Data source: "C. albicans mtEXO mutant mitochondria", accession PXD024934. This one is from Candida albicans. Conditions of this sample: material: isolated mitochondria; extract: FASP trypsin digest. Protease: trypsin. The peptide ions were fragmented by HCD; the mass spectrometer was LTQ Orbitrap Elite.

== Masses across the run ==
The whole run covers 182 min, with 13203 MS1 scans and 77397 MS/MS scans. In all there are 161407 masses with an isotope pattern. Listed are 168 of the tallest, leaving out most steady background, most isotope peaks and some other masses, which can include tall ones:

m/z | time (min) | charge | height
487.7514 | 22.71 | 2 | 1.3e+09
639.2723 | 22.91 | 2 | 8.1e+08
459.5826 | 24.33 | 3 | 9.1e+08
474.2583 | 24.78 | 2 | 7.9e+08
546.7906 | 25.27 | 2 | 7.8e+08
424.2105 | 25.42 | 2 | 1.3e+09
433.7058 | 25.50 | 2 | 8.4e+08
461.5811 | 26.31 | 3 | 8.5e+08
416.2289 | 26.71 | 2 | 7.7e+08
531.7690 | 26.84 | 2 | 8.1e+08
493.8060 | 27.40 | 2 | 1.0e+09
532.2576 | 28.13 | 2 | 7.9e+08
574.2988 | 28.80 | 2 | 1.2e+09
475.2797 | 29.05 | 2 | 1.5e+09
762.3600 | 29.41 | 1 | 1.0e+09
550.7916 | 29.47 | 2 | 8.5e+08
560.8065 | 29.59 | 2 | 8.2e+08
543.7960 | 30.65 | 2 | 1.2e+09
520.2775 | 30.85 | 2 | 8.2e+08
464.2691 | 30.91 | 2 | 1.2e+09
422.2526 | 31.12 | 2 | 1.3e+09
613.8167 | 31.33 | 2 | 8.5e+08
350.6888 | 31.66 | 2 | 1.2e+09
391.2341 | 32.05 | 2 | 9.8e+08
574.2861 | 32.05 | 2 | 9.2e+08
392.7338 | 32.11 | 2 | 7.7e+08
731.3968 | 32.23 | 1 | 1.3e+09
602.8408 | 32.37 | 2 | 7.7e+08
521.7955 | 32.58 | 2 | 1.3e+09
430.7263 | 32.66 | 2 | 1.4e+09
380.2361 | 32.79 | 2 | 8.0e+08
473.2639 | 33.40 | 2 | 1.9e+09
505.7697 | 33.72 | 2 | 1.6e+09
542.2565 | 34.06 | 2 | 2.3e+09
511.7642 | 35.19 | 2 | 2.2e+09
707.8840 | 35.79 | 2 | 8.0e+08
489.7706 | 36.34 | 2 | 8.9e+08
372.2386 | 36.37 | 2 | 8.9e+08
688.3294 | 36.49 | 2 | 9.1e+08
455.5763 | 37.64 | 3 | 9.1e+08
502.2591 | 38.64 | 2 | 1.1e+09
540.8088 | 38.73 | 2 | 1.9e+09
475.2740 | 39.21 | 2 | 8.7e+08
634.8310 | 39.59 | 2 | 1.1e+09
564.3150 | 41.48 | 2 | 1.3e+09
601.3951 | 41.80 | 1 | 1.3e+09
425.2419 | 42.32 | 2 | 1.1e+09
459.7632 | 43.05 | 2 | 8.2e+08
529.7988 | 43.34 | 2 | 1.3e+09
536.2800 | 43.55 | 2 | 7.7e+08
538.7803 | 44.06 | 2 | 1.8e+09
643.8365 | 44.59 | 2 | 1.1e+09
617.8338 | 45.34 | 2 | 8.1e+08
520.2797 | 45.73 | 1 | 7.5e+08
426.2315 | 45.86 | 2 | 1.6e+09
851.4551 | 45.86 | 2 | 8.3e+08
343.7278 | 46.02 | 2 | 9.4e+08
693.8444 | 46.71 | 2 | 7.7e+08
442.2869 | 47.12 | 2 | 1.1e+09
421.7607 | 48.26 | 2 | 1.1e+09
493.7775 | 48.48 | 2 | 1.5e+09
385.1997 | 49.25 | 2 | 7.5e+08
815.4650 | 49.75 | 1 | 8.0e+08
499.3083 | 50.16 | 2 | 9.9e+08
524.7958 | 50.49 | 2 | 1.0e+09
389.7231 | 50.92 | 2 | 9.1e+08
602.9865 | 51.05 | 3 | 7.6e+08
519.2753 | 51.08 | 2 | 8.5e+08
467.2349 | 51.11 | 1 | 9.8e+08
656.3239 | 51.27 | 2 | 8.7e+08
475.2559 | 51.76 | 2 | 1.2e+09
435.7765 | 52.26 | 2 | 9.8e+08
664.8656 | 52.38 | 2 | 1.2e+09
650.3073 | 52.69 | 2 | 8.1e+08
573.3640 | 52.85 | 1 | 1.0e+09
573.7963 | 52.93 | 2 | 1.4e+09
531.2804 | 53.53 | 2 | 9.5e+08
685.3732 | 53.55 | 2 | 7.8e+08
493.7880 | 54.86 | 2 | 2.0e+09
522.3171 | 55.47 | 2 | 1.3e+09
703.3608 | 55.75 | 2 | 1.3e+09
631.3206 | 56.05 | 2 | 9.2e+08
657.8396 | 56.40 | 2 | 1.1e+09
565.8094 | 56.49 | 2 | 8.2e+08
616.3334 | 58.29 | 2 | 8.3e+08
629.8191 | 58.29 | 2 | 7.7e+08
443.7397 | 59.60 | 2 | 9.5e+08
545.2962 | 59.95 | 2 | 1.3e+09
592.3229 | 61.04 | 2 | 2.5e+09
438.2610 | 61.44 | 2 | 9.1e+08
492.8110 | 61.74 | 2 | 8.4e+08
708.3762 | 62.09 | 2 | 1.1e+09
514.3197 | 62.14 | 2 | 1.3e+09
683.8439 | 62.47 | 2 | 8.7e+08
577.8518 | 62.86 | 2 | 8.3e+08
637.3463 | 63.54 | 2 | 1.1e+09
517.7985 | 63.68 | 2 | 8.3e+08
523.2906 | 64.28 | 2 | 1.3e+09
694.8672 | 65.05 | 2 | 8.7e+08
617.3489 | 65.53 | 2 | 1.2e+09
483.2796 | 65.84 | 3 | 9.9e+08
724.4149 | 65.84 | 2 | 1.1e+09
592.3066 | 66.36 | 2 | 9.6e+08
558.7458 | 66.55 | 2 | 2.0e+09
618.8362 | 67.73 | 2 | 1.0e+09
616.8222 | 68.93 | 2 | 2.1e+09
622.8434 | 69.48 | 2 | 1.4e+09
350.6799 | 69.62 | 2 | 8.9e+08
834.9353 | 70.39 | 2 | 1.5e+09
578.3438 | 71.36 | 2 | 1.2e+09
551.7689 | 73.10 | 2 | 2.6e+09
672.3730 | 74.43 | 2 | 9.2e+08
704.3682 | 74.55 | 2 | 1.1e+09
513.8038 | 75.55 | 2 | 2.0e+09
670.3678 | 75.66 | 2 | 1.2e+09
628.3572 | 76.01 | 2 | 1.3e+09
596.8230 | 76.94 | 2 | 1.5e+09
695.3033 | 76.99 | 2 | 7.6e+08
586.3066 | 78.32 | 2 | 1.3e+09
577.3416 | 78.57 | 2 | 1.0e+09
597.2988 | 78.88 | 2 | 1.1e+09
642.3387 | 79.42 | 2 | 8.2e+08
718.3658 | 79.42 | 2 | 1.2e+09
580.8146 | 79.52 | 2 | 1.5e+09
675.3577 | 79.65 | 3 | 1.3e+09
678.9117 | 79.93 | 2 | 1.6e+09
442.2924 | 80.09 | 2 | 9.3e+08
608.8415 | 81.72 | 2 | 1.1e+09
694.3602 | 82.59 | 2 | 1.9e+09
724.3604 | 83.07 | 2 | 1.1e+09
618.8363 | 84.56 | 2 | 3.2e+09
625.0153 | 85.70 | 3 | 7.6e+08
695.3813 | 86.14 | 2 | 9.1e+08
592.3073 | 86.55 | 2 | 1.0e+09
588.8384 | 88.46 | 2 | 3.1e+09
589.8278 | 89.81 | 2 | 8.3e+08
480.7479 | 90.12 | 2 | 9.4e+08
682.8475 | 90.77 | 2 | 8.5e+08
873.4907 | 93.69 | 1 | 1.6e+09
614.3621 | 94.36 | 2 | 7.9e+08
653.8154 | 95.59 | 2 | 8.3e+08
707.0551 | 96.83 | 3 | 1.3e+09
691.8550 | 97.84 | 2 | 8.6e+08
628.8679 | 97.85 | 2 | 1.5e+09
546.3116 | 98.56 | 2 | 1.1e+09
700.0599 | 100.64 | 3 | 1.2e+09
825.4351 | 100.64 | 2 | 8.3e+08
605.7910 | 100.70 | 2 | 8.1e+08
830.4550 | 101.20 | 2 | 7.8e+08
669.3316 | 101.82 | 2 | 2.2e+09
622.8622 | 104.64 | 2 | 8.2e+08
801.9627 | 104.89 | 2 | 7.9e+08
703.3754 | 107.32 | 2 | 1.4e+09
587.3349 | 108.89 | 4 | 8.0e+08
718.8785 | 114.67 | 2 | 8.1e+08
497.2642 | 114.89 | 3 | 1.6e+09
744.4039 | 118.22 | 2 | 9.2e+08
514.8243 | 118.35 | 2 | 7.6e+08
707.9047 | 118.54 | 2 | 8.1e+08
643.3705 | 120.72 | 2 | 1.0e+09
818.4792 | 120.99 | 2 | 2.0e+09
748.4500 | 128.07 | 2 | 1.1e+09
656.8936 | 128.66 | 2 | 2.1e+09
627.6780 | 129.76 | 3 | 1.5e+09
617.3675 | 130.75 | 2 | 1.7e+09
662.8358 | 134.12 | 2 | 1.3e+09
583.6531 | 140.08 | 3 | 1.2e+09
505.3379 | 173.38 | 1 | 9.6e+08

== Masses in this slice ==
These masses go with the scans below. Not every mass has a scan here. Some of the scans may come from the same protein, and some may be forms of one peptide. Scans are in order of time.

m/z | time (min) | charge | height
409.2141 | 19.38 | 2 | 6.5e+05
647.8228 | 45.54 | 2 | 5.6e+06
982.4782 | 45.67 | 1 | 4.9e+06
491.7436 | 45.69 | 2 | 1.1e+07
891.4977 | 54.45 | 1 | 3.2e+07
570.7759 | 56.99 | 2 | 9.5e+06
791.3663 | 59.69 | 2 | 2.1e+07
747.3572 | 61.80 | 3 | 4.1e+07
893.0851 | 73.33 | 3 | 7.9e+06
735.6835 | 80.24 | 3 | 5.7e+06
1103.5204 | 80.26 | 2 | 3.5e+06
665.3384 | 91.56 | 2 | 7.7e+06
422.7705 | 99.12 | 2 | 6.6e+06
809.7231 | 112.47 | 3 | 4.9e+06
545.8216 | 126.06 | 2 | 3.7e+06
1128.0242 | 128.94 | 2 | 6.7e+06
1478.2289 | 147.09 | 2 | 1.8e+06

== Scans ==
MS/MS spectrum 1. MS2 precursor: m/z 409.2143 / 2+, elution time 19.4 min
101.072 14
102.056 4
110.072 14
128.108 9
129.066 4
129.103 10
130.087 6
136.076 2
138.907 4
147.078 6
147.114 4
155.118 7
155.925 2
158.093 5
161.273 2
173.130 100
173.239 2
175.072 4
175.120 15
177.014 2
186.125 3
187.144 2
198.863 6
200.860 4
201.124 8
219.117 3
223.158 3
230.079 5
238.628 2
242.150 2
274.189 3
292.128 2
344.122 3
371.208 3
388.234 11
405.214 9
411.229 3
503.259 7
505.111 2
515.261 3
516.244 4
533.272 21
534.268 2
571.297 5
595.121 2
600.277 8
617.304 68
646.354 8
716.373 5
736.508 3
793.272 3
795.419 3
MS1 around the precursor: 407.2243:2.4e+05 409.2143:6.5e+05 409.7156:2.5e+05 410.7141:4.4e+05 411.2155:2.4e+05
Identified fragments: 175.120 = y1, 274.189 = y2, 388.234 = y3, 503.259 = y4, 617.304 = y5, 716.373 = y6, 201.124 = b2, 158.093 = y1-NH3, 371.208 = y3-NH3, 600.277 = y5-NH3, 173.130 = a2, 230.079 = internal-ND, 344.122 = internal-NDN
Possible identities:
1. TVNDNVR: 99%
From: B30.2/SPRY domain-containing protein (CAALFM_C703890CA, A0A1D8PRG7)

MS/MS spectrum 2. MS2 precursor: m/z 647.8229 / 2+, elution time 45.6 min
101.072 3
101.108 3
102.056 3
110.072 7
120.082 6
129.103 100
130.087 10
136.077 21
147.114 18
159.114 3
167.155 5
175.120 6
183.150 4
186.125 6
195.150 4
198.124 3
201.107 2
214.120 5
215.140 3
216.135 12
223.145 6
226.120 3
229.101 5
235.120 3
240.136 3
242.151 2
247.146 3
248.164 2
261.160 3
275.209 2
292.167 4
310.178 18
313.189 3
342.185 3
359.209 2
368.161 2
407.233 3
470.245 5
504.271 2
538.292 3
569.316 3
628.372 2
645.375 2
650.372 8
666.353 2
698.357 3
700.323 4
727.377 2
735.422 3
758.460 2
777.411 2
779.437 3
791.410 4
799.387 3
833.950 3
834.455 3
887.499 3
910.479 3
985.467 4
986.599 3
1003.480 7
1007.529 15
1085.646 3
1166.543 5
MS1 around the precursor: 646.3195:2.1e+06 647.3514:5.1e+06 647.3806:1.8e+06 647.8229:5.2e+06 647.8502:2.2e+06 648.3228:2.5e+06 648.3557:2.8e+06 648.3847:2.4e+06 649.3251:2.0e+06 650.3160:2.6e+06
Identified fragments: 147.114 = y1, 310.178 = y2, 700.323 = y6, 799.387 = y7, 1003.480 = y9, 1166.543 = y10, 292.167 = b2, 985.467 = b9, 129.103 = y1-H2O, 130.087 = y1-NH3, 101.108 = a1, 368.161 = internal-YGF, 120.082 = immonium F, 136.077 = immonium Y
Possible identities:
1. KYGFVSTSDYK: 99%
From: B30.2/SPRY domain-containing protein (CAALFM_C703890CA, A0A1D8PRG7)

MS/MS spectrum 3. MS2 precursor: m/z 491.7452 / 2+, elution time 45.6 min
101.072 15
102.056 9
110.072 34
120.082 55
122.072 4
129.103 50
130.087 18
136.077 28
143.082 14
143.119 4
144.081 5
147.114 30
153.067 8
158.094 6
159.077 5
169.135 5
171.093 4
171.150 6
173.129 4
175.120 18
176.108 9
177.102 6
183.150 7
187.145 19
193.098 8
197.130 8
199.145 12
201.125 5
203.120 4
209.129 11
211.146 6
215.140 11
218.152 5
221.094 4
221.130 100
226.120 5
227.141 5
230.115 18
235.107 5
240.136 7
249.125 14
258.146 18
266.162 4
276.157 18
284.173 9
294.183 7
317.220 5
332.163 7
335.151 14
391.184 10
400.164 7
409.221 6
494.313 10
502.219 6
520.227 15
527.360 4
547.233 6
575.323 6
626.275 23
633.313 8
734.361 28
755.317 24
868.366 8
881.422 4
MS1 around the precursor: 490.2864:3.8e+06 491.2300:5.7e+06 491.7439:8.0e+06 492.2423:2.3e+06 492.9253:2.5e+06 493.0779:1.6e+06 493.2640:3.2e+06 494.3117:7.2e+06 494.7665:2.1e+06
Identified fragments: 147.114 = y1, 276.157 = y2, 391.184 = y3, 520.227 = y4, 633.313 = y5, 734.361 = y6, 881.422 = y7, 249.125 = b2, 129.103 = y1-H2O, 130.087 = y1-NH3, 258.146 = y2-H2O, 502.219 = y4-H2O, 332.163 = b3-H2O, 221.130 = a2, 102.056 = immonium E, 120.082 = immonium F
Possible identities:
1. TFTIEDEK: 99%
From: B30.2/SPRY domain-containing protein (CAALFM_C703890CA, A0A1D8PRG7)

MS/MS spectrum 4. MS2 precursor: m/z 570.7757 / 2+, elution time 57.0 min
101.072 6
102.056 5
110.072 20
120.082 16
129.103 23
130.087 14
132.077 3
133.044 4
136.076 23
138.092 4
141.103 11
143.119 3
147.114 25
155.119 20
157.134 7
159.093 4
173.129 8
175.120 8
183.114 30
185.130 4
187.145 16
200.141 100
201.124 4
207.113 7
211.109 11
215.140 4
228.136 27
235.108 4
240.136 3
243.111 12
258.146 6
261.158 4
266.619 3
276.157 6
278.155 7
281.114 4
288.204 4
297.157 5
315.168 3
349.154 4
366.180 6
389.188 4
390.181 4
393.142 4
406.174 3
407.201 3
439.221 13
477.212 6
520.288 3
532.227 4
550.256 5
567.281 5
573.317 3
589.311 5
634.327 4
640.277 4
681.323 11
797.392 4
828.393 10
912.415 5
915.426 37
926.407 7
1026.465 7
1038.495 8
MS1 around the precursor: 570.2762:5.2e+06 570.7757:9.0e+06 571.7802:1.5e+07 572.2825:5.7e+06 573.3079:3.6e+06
Identified fragments: 147.114 = y1, 278.155 = y2, 407.201 = y3, 520.288 = y4, 634.327 = y5, 797.392 = y6, 912.415 = y7, 1026.465 = y8, 228.136 = b2, 129.103 = y1-H2O, 130.087 = y1-NH3, 389.188 = y3-H2O, 211.109 = b2-NH3, 200.141 = a2, 315.168 = a3, 393.142 = internal-NDY, 102.056 = immonium E, 136.076 = immonium Y
Possible identities:
1. INDYNLEMK at M+1: 99%
From: Arf family guanine nucleotide exchange factor (CAALFM_C703480WA, A0A1D8PRB9)

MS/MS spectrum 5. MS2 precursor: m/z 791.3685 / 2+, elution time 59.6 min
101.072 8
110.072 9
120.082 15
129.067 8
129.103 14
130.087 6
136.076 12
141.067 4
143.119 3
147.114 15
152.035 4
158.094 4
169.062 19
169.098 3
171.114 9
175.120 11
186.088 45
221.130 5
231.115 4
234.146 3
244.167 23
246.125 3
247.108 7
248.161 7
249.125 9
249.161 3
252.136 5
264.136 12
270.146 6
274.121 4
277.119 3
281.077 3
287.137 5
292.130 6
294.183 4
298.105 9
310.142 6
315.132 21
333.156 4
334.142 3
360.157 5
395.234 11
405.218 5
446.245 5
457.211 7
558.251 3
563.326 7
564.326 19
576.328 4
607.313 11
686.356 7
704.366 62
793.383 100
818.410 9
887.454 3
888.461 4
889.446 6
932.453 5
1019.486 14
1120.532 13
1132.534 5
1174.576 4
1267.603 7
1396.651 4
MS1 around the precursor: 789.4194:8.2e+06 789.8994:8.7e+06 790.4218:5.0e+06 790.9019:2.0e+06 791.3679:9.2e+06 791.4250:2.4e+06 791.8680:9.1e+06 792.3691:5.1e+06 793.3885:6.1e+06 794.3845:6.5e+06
Identified fragments: 147.114 = y1, 248.161 = y2, 395.234 = y3, 607.313 = y5, 704.366 = y6, 818.410 = y7, 932.453 = y8, 1019.486 = y9, 1120.532 = y10, 1267.603 = y11, 1396.651 = y12, 186.088 = b2, 315.132 = b3, 129.103 = y1-H2O, 130.087 = y1-NH3, 686.356 = y6-H2O, 169.062 = b2-NH3, 298.105 = b3-NH3, 158.094 = a2, 287.137 = a3, 221.130 = internal-FT-CO, 231.115 = internal-FT-H2O, 249.125 = internal-FT, 277.119 = internal-EF, 310.142 = internal-PPD, 360.157 = internal-PDF, 457.211 = internal-PPDF, 101.072 = immonium Q, 120.082 = immonium F
Possible identities:
1. GQEFTSNNPPDFTK: 99%
From: B30.2/SPRY domain-containing protein (CAALFM_C703890CA, A0A1D8PRG7)

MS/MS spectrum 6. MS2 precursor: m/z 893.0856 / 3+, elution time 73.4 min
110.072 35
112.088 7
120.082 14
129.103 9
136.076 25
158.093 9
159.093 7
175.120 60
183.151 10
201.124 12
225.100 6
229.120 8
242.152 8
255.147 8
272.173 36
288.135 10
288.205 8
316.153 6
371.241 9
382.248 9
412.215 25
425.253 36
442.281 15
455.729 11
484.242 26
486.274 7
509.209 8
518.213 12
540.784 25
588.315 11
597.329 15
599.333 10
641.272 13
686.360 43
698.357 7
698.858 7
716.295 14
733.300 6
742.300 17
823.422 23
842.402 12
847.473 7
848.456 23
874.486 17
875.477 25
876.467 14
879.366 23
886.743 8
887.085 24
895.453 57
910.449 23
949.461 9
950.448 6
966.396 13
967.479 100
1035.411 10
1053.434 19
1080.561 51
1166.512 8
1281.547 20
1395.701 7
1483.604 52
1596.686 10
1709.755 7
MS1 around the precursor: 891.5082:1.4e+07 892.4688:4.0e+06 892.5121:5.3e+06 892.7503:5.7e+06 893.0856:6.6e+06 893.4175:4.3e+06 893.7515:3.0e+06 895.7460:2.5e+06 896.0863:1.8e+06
Identified fragments: 175.120 = y1, 272.173 = y2, 371.241 = y3, 599.333 = y5, 686.360 = y6, 823.422 = y7, 412.215 = y7++, 910.449 = y8, 455.729 = y8++, 967.479 = y9, 484.242 = y9++, 1080.561 = y10, 540.784 = y10++, 597.329 = y11++, 1395.701 = y13, 698.357 = y13++, 716.295 = b6, 879.366 = b7, 966.396 = b8, 1053.434 = b9, 1166.512 = b10, 1281.547 = b11, 641.272 = b11++, 1483.604 = b13, 742.300 = b13++, 1596.686 = b14, 1709.755 = b15, 158.093 = y1-NH3, 255.147 = y2-NH3, 949.461 = y9-H2O, 950.448 = y9-NH3, 588.315 = y11-H2O++, 1035.411 = b9-H2O, 518.213 = b9-H2O++, 733.300 = b13-H2O++, 886.743 = parent-H2O+++, 887.085 = parent-NH3+++, 201.124 = internal-SL, 225.100 = internal-SH, 229.120 = internal-LD, 316.153 = internal-SLD, 110.072 = immonium H, 112.088 = immonium R-NH3, 136.076 = immonium Y, 698.858 = y13++ isotope
Possible identities:
1. NSDRNEYSSLDSDILGSHSNNVPR at M+1: 99%
From: B30.2/SPRY domain-containing protein (CAALFM_C703890CA, A0A1D8PRG7)

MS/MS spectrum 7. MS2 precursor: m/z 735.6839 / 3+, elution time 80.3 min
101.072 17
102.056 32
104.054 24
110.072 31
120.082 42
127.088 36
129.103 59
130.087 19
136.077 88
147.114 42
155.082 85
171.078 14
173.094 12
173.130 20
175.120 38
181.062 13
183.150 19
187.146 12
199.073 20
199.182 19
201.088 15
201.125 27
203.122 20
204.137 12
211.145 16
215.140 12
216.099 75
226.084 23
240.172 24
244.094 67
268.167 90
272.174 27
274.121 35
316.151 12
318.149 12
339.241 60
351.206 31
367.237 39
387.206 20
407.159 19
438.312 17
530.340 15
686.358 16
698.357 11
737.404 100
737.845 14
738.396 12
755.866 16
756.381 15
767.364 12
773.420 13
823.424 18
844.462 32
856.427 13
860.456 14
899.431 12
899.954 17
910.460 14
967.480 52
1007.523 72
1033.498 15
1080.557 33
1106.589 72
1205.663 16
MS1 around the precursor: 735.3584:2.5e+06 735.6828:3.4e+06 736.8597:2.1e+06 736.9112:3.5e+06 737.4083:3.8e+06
Identified fragments: 175.120 = y1, 272.174 = y2, 686.358 = y6, 823.424 = y7, 910.460 = y8, 967.480 = y9, 1080.557 = y10, 698.357 = y13++, 755.866 = y14++, 899.431 = y17++, 244.094 = b2, 407.159 = b3, 226.084 = b2-H2O, 216.099 = a2, 316.151 = internal-SLD, 102.056 = immonium E, 110.072 = immonium H, 136.077 = immonium Y
Possible identities:
1. NEYSSLDSDILGSHSNNVPR at M+1: 99%
From: B30.2/SPRY domain-containing protein (CAALFM_C703890CA, A0A1D8PRG7)

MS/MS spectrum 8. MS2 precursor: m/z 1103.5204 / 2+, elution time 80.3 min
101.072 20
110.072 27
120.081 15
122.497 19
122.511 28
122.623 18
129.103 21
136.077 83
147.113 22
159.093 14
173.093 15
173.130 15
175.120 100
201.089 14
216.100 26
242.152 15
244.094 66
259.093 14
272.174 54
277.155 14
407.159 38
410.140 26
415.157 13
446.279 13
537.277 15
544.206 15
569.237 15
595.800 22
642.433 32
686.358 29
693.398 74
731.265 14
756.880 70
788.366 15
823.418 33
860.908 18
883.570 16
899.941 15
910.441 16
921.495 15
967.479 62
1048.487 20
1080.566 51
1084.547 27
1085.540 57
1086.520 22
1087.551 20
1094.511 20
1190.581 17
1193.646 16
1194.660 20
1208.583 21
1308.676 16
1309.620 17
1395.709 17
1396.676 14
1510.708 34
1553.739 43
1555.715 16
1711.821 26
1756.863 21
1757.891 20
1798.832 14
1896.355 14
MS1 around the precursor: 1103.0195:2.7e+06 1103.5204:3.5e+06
Identified fragments: 175.120 = y1, 272.174 = y2, 686.358 = y6, 823.418 = y7, 910.441 = y8, 967.479 = y9, 1080.566 = y10, 1193.646 = y11, 1308.676 = y12, 1395.709 = y13, 1510.708 = y14, 244.094 = b2, 407.159 = b3, 216.100 = a2, 110.072 = immonium H, 136.077 = immonium Y
Possible identities:
1. NEYSSLDSDILGSHSNNVPR at M+2: 99%
From: B30.2/SPRY domain-containing protein (CAALFM_C703890CA, A0A1D8PRG7)

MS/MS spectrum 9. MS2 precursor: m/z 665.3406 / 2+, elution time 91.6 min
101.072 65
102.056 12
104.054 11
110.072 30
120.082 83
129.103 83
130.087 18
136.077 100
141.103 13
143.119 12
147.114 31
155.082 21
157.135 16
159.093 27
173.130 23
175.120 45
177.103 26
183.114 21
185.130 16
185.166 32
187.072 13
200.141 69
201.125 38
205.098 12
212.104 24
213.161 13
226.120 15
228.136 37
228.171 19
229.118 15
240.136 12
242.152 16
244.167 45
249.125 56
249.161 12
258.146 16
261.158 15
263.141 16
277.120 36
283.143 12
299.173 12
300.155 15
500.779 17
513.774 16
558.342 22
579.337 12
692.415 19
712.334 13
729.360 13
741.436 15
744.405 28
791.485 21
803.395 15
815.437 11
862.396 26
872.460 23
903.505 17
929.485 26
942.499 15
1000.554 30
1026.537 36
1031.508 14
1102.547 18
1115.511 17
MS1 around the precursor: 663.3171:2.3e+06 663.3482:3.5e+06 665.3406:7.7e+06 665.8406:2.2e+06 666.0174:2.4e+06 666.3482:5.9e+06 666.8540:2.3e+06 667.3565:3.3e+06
Identified fragments: 147.114 = y1, 261.158 = y2, 803.395 = y7, 1031.508 = y9, 1102.547 = y10, 228.136 = b2, 299.173 = b3, 129.103 = y1-H2O, 130.087 = y1-NH3, 200.141 = a2, 101.072 = immonium Q
Possible identities:
1. NLADLAQDIDNK: 90%
From: Arf family guanine nucleotide exchange factor (CAALFM_C703480WA, A0A1D8PRB9)

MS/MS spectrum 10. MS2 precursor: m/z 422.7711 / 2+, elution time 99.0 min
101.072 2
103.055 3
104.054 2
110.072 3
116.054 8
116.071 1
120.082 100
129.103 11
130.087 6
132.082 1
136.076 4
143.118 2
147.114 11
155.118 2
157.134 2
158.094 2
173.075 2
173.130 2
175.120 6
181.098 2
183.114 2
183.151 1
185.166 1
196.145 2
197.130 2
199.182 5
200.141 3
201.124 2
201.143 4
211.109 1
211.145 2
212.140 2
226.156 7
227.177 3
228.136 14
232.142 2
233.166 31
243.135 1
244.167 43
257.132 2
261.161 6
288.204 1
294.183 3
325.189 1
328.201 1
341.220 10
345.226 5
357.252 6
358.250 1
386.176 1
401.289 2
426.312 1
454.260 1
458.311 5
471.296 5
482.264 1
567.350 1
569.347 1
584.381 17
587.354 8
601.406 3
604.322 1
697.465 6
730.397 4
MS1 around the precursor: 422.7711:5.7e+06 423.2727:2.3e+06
Identified fragments: 147.114 = y1, 244.167 = y2, 357.252 = y3, 471.296 = y4, 584.381 = y5, 697.465 = y6, 261.161 = b2, 129.103 = y1-H2O, 130.087 = y1-NH3, 226.156 = y2-H2O, 567.350 = y5-NH3, 233.166 = a2, 183.151 = internal-LP-CO, 199.182 = internal-LI-CO, 200.141 = internal-IN-CO, 211.145 = internal-LP, 227.177 = internal-LI, 228.136 = internal-IN, 325.189 = internal-NLP, 341.220 = internal-LIN, 120.082 = immonium F
Possible identities:
1. FLINLPK: 99%
From: Arf family guanine nucleotide exchange factor (CAALFM_C703480WA, A0A1D8PRB9)

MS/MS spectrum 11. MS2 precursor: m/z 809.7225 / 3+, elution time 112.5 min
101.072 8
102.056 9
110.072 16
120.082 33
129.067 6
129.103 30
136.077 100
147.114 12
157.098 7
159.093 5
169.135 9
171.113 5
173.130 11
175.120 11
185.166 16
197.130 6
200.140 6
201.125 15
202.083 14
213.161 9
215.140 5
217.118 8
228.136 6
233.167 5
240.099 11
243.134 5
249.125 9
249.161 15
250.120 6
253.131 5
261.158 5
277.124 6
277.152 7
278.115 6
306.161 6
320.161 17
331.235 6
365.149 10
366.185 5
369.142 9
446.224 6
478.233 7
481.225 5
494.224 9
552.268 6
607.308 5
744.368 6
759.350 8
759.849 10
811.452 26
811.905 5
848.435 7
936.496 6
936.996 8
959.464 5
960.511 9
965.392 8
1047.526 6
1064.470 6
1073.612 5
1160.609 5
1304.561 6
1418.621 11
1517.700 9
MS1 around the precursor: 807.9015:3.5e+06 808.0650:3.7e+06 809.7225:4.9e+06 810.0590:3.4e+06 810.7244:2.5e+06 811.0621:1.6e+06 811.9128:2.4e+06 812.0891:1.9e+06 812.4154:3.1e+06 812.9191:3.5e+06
Identified fragments: 175.120 = y1, 306.161 = y2, 494.224 = y4, 607.308 = y5, 744.368 = y6, 959.464 = y8, 1418.621 = y12, 1517.700 = y13, 759.350 = y13++, 157.098 = b2, 320.161 = b3, 129.103 = a2, 365.149 = internal-SNY, 478.233 = internal-YLSN, 102.056 = immonium E, 110.072 = immonium H, 136.077 = immonium Y, 759.849 = y13++ isotope
Possible identities:
1. GVYLSNYIVNSEETNHLGMMR: 99%
From: Arf family guanine nucleotide exchange factor (CAALFM_C703480WA, A0A1D8PRB9)

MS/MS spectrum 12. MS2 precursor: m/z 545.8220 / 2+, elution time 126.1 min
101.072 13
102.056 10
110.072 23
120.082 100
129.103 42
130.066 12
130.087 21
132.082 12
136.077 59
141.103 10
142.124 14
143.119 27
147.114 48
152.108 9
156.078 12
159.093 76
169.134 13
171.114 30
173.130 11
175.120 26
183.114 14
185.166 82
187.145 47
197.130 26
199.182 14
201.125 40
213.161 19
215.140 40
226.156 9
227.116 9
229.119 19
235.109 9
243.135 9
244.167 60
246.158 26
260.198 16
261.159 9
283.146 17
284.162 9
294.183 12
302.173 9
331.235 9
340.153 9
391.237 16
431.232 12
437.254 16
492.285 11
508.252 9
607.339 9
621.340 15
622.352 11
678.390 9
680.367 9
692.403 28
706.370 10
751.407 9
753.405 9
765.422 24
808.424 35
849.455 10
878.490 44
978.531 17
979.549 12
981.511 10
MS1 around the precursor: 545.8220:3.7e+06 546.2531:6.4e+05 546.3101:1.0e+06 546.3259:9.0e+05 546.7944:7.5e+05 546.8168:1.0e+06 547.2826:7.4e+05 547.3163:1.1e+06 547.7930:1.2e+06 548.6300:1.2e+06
Identified fragments: 147.114 = y1, 244.167 = y2, 391.237 = y3, 492.285 = y4, 692.403 = y6, 878.490 = y7, 213.161 = b2, 129.103 = y1-H2O, 130.087 = y1-NH3, 226.156 = y2-H2O, 294.183 = y5-H2O++, 431.232 = y7-NH3++, 185.166 = a2, 284.162 = internal-SLT-H2O, 302.173 = internal-SLT, 120.082 = immonium F, 159.093 = immonium W
Possible identities:
1. VLWSLTFPK: 99%
From: Arf family guanine nucleotide exchange factor (CAALFM_C703480WA, A0A1D8PRB9)

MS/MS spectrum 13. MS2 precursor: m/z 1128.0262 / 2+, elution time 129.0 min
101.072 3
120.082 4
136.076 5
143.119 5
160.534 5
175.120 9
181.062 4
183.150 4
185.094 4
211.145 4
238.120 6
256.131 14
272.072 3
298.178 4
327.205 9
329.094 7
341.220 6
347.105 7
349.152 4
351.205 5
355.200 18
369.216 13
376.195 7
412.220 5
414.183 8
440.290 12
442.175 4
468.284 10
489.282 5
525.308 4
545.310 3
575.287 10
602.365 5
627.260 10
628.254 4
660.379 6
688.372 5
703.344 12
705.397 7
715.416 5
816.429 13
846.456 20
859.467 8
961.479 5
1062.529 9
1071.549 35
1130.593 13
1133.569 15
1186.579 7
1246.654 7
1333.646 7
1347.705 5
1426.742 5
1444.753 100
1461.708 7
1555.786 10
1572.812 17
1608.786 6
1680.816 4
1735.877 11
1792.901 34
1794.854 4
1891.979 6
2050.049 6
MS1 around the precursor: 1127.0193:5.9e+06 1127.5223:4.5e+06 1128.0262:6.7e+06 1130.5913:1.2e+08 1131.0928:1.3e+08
Identified fragments: 175.120 = y1, 376.195 = y3, 489.282 = y4, 602.365 = y5, 859.467 = y7, 1071.549 = y9, 1186.579 = y10, 1333.646 = y11, 1461.708 = y12, 1608.786 = y13, 347.105 = b3, 272.072 = b2-H2O, 329.094 = b3-H2O, 442.175 = b4-H2O, 627.260 = b6-H2O, 341.220 = internal-LLN, 101.072 = immonium Q, 120.082 = immonium F
Possible identities:
1. EC(cam)GINAFQFDPDQELLNSR at M+2: 99%
From: B30.2/SPRY domain-containing protein (CAALFM_C703890CA, A0A1D8PRG7)

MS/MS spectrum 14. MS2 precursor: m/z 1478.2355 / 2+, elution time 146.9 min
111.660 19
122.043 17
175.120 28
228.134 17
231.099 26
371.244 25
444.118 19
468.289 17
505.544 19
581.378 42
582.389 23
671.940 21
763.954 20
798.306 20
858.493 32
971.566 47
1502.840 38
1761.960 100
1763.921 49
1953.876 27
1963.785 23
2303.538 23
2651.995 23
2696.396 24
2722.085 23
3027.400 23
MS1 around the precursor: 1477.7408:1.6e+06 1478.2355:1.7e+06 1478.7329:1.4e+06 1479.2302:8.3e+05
Identified fragments: 175.120 = y1, 371.244 = y3, 581.378 = y5, 858.493 = y7, 971.566 = y8, 1761.960 = y16, 231.099 = b2, 228.134 = internal-LN
Possible identities:
1. TELNFNNNDMPYSTATAVLNYPLPVR at M+1: 85%
From: B30.2/SPRY domain-containing protein (CAALFM_C703890CA, A0A1D8PRG7)

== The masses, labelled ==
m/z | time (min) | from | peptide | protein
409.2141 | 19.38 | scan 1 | TVNDNVR | B30.2/SPRY domain-containing protein (A0A1D8PRG7)
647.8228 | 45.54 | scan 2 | KYGFVSTSDYK | B30.2/SPRY domain-containing protein (A0A1D8PRG7)
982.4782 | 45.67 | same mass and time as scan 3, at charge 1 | TFTIEDEK | B30.2/SPRY domain-containing protein (A0A1D8PRG7)
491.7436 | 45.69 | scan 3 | TFTIEDEK | B30.2/SPRY domain-containing protein (A0A1D8PRG7)
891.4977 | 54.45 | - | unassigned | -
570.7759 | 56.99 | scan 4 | INDYNLEMK at M+1 | Arf family guanine nucleotide exchange factor (A0A1D8PRB9)
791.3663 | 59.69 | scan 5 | GQEFTSNNPPDFTK | B30.2/SPRY domain-containing protein (A0A1D8PRG7)
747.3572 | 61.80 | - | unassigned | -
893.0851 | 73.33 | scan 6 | NSDRNEYSSLDSDILGSHSNNVPR at M+1 | B30.2/SPRY domain-containing protein (A0A1D8PRG7)
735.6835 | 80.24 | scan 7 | NEYSSLDSDILGSHSNNVPR at M+1 | B30.2/SPRY domain-containing protein (A0A1D8PRG7)
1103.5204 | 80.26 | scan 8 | NEYSSLDSDILGSHSNNVPR at M+2 | B30.2/SPRY domain-containing protein (A0A1D8PRG7)
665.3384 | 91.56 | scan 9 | NLADLAQDIDNK | Arf family guanine nucleotide exchange factor (A0A1D8PRB9)
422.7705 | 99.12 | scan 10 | FLINLPK | Arf family guanine nucleotide exchange factor (A0A1D8PRB9)
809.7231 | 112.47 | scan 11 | GVYLSNYIVNSEETNHLGMMR | Arf family guanine nucleotide exchange factor (A0A1D8PRB9)
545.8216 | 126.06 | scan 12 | VLWSLTFPK | Arf family guanine nucleotide exchange factor (A0A1D8PRB9)
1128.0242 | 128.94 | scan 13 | EC(cam)GINAFQFDPDQELLNSR at M+2 | B30.2/SPRY domain-containing protein (A0A1D8PRG7)
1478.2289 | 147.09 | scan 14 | TELNFNNNDMPYSTATAVLNYPLPVR at M+1 | B30.2/SPRY domain-containing protein (A0A1D8PRG7)

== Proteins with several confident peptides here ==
- Scans 1, 2, 3, 5, 6, 7, 8, 13 and 14: 8 peptides of B30.2/SPRY domain-containing protein (CAALFM_C703890CA, A0A1D8PRG7). These scans cover residues 34-57, 89-102, 107-114, 118-136, 143-168, 322-332 and 378-384 of its 676 residues.
- Scans 4, 9, 10, 11 and 12: 5 peptides of Arf family guanine nucleotide exchange factor (CAALFM_C703480WA, A0A1D8PRB9). These scans cover residues 663-671, 749-769, 795-801, 820-828 and 938-949 of its 1045 residues.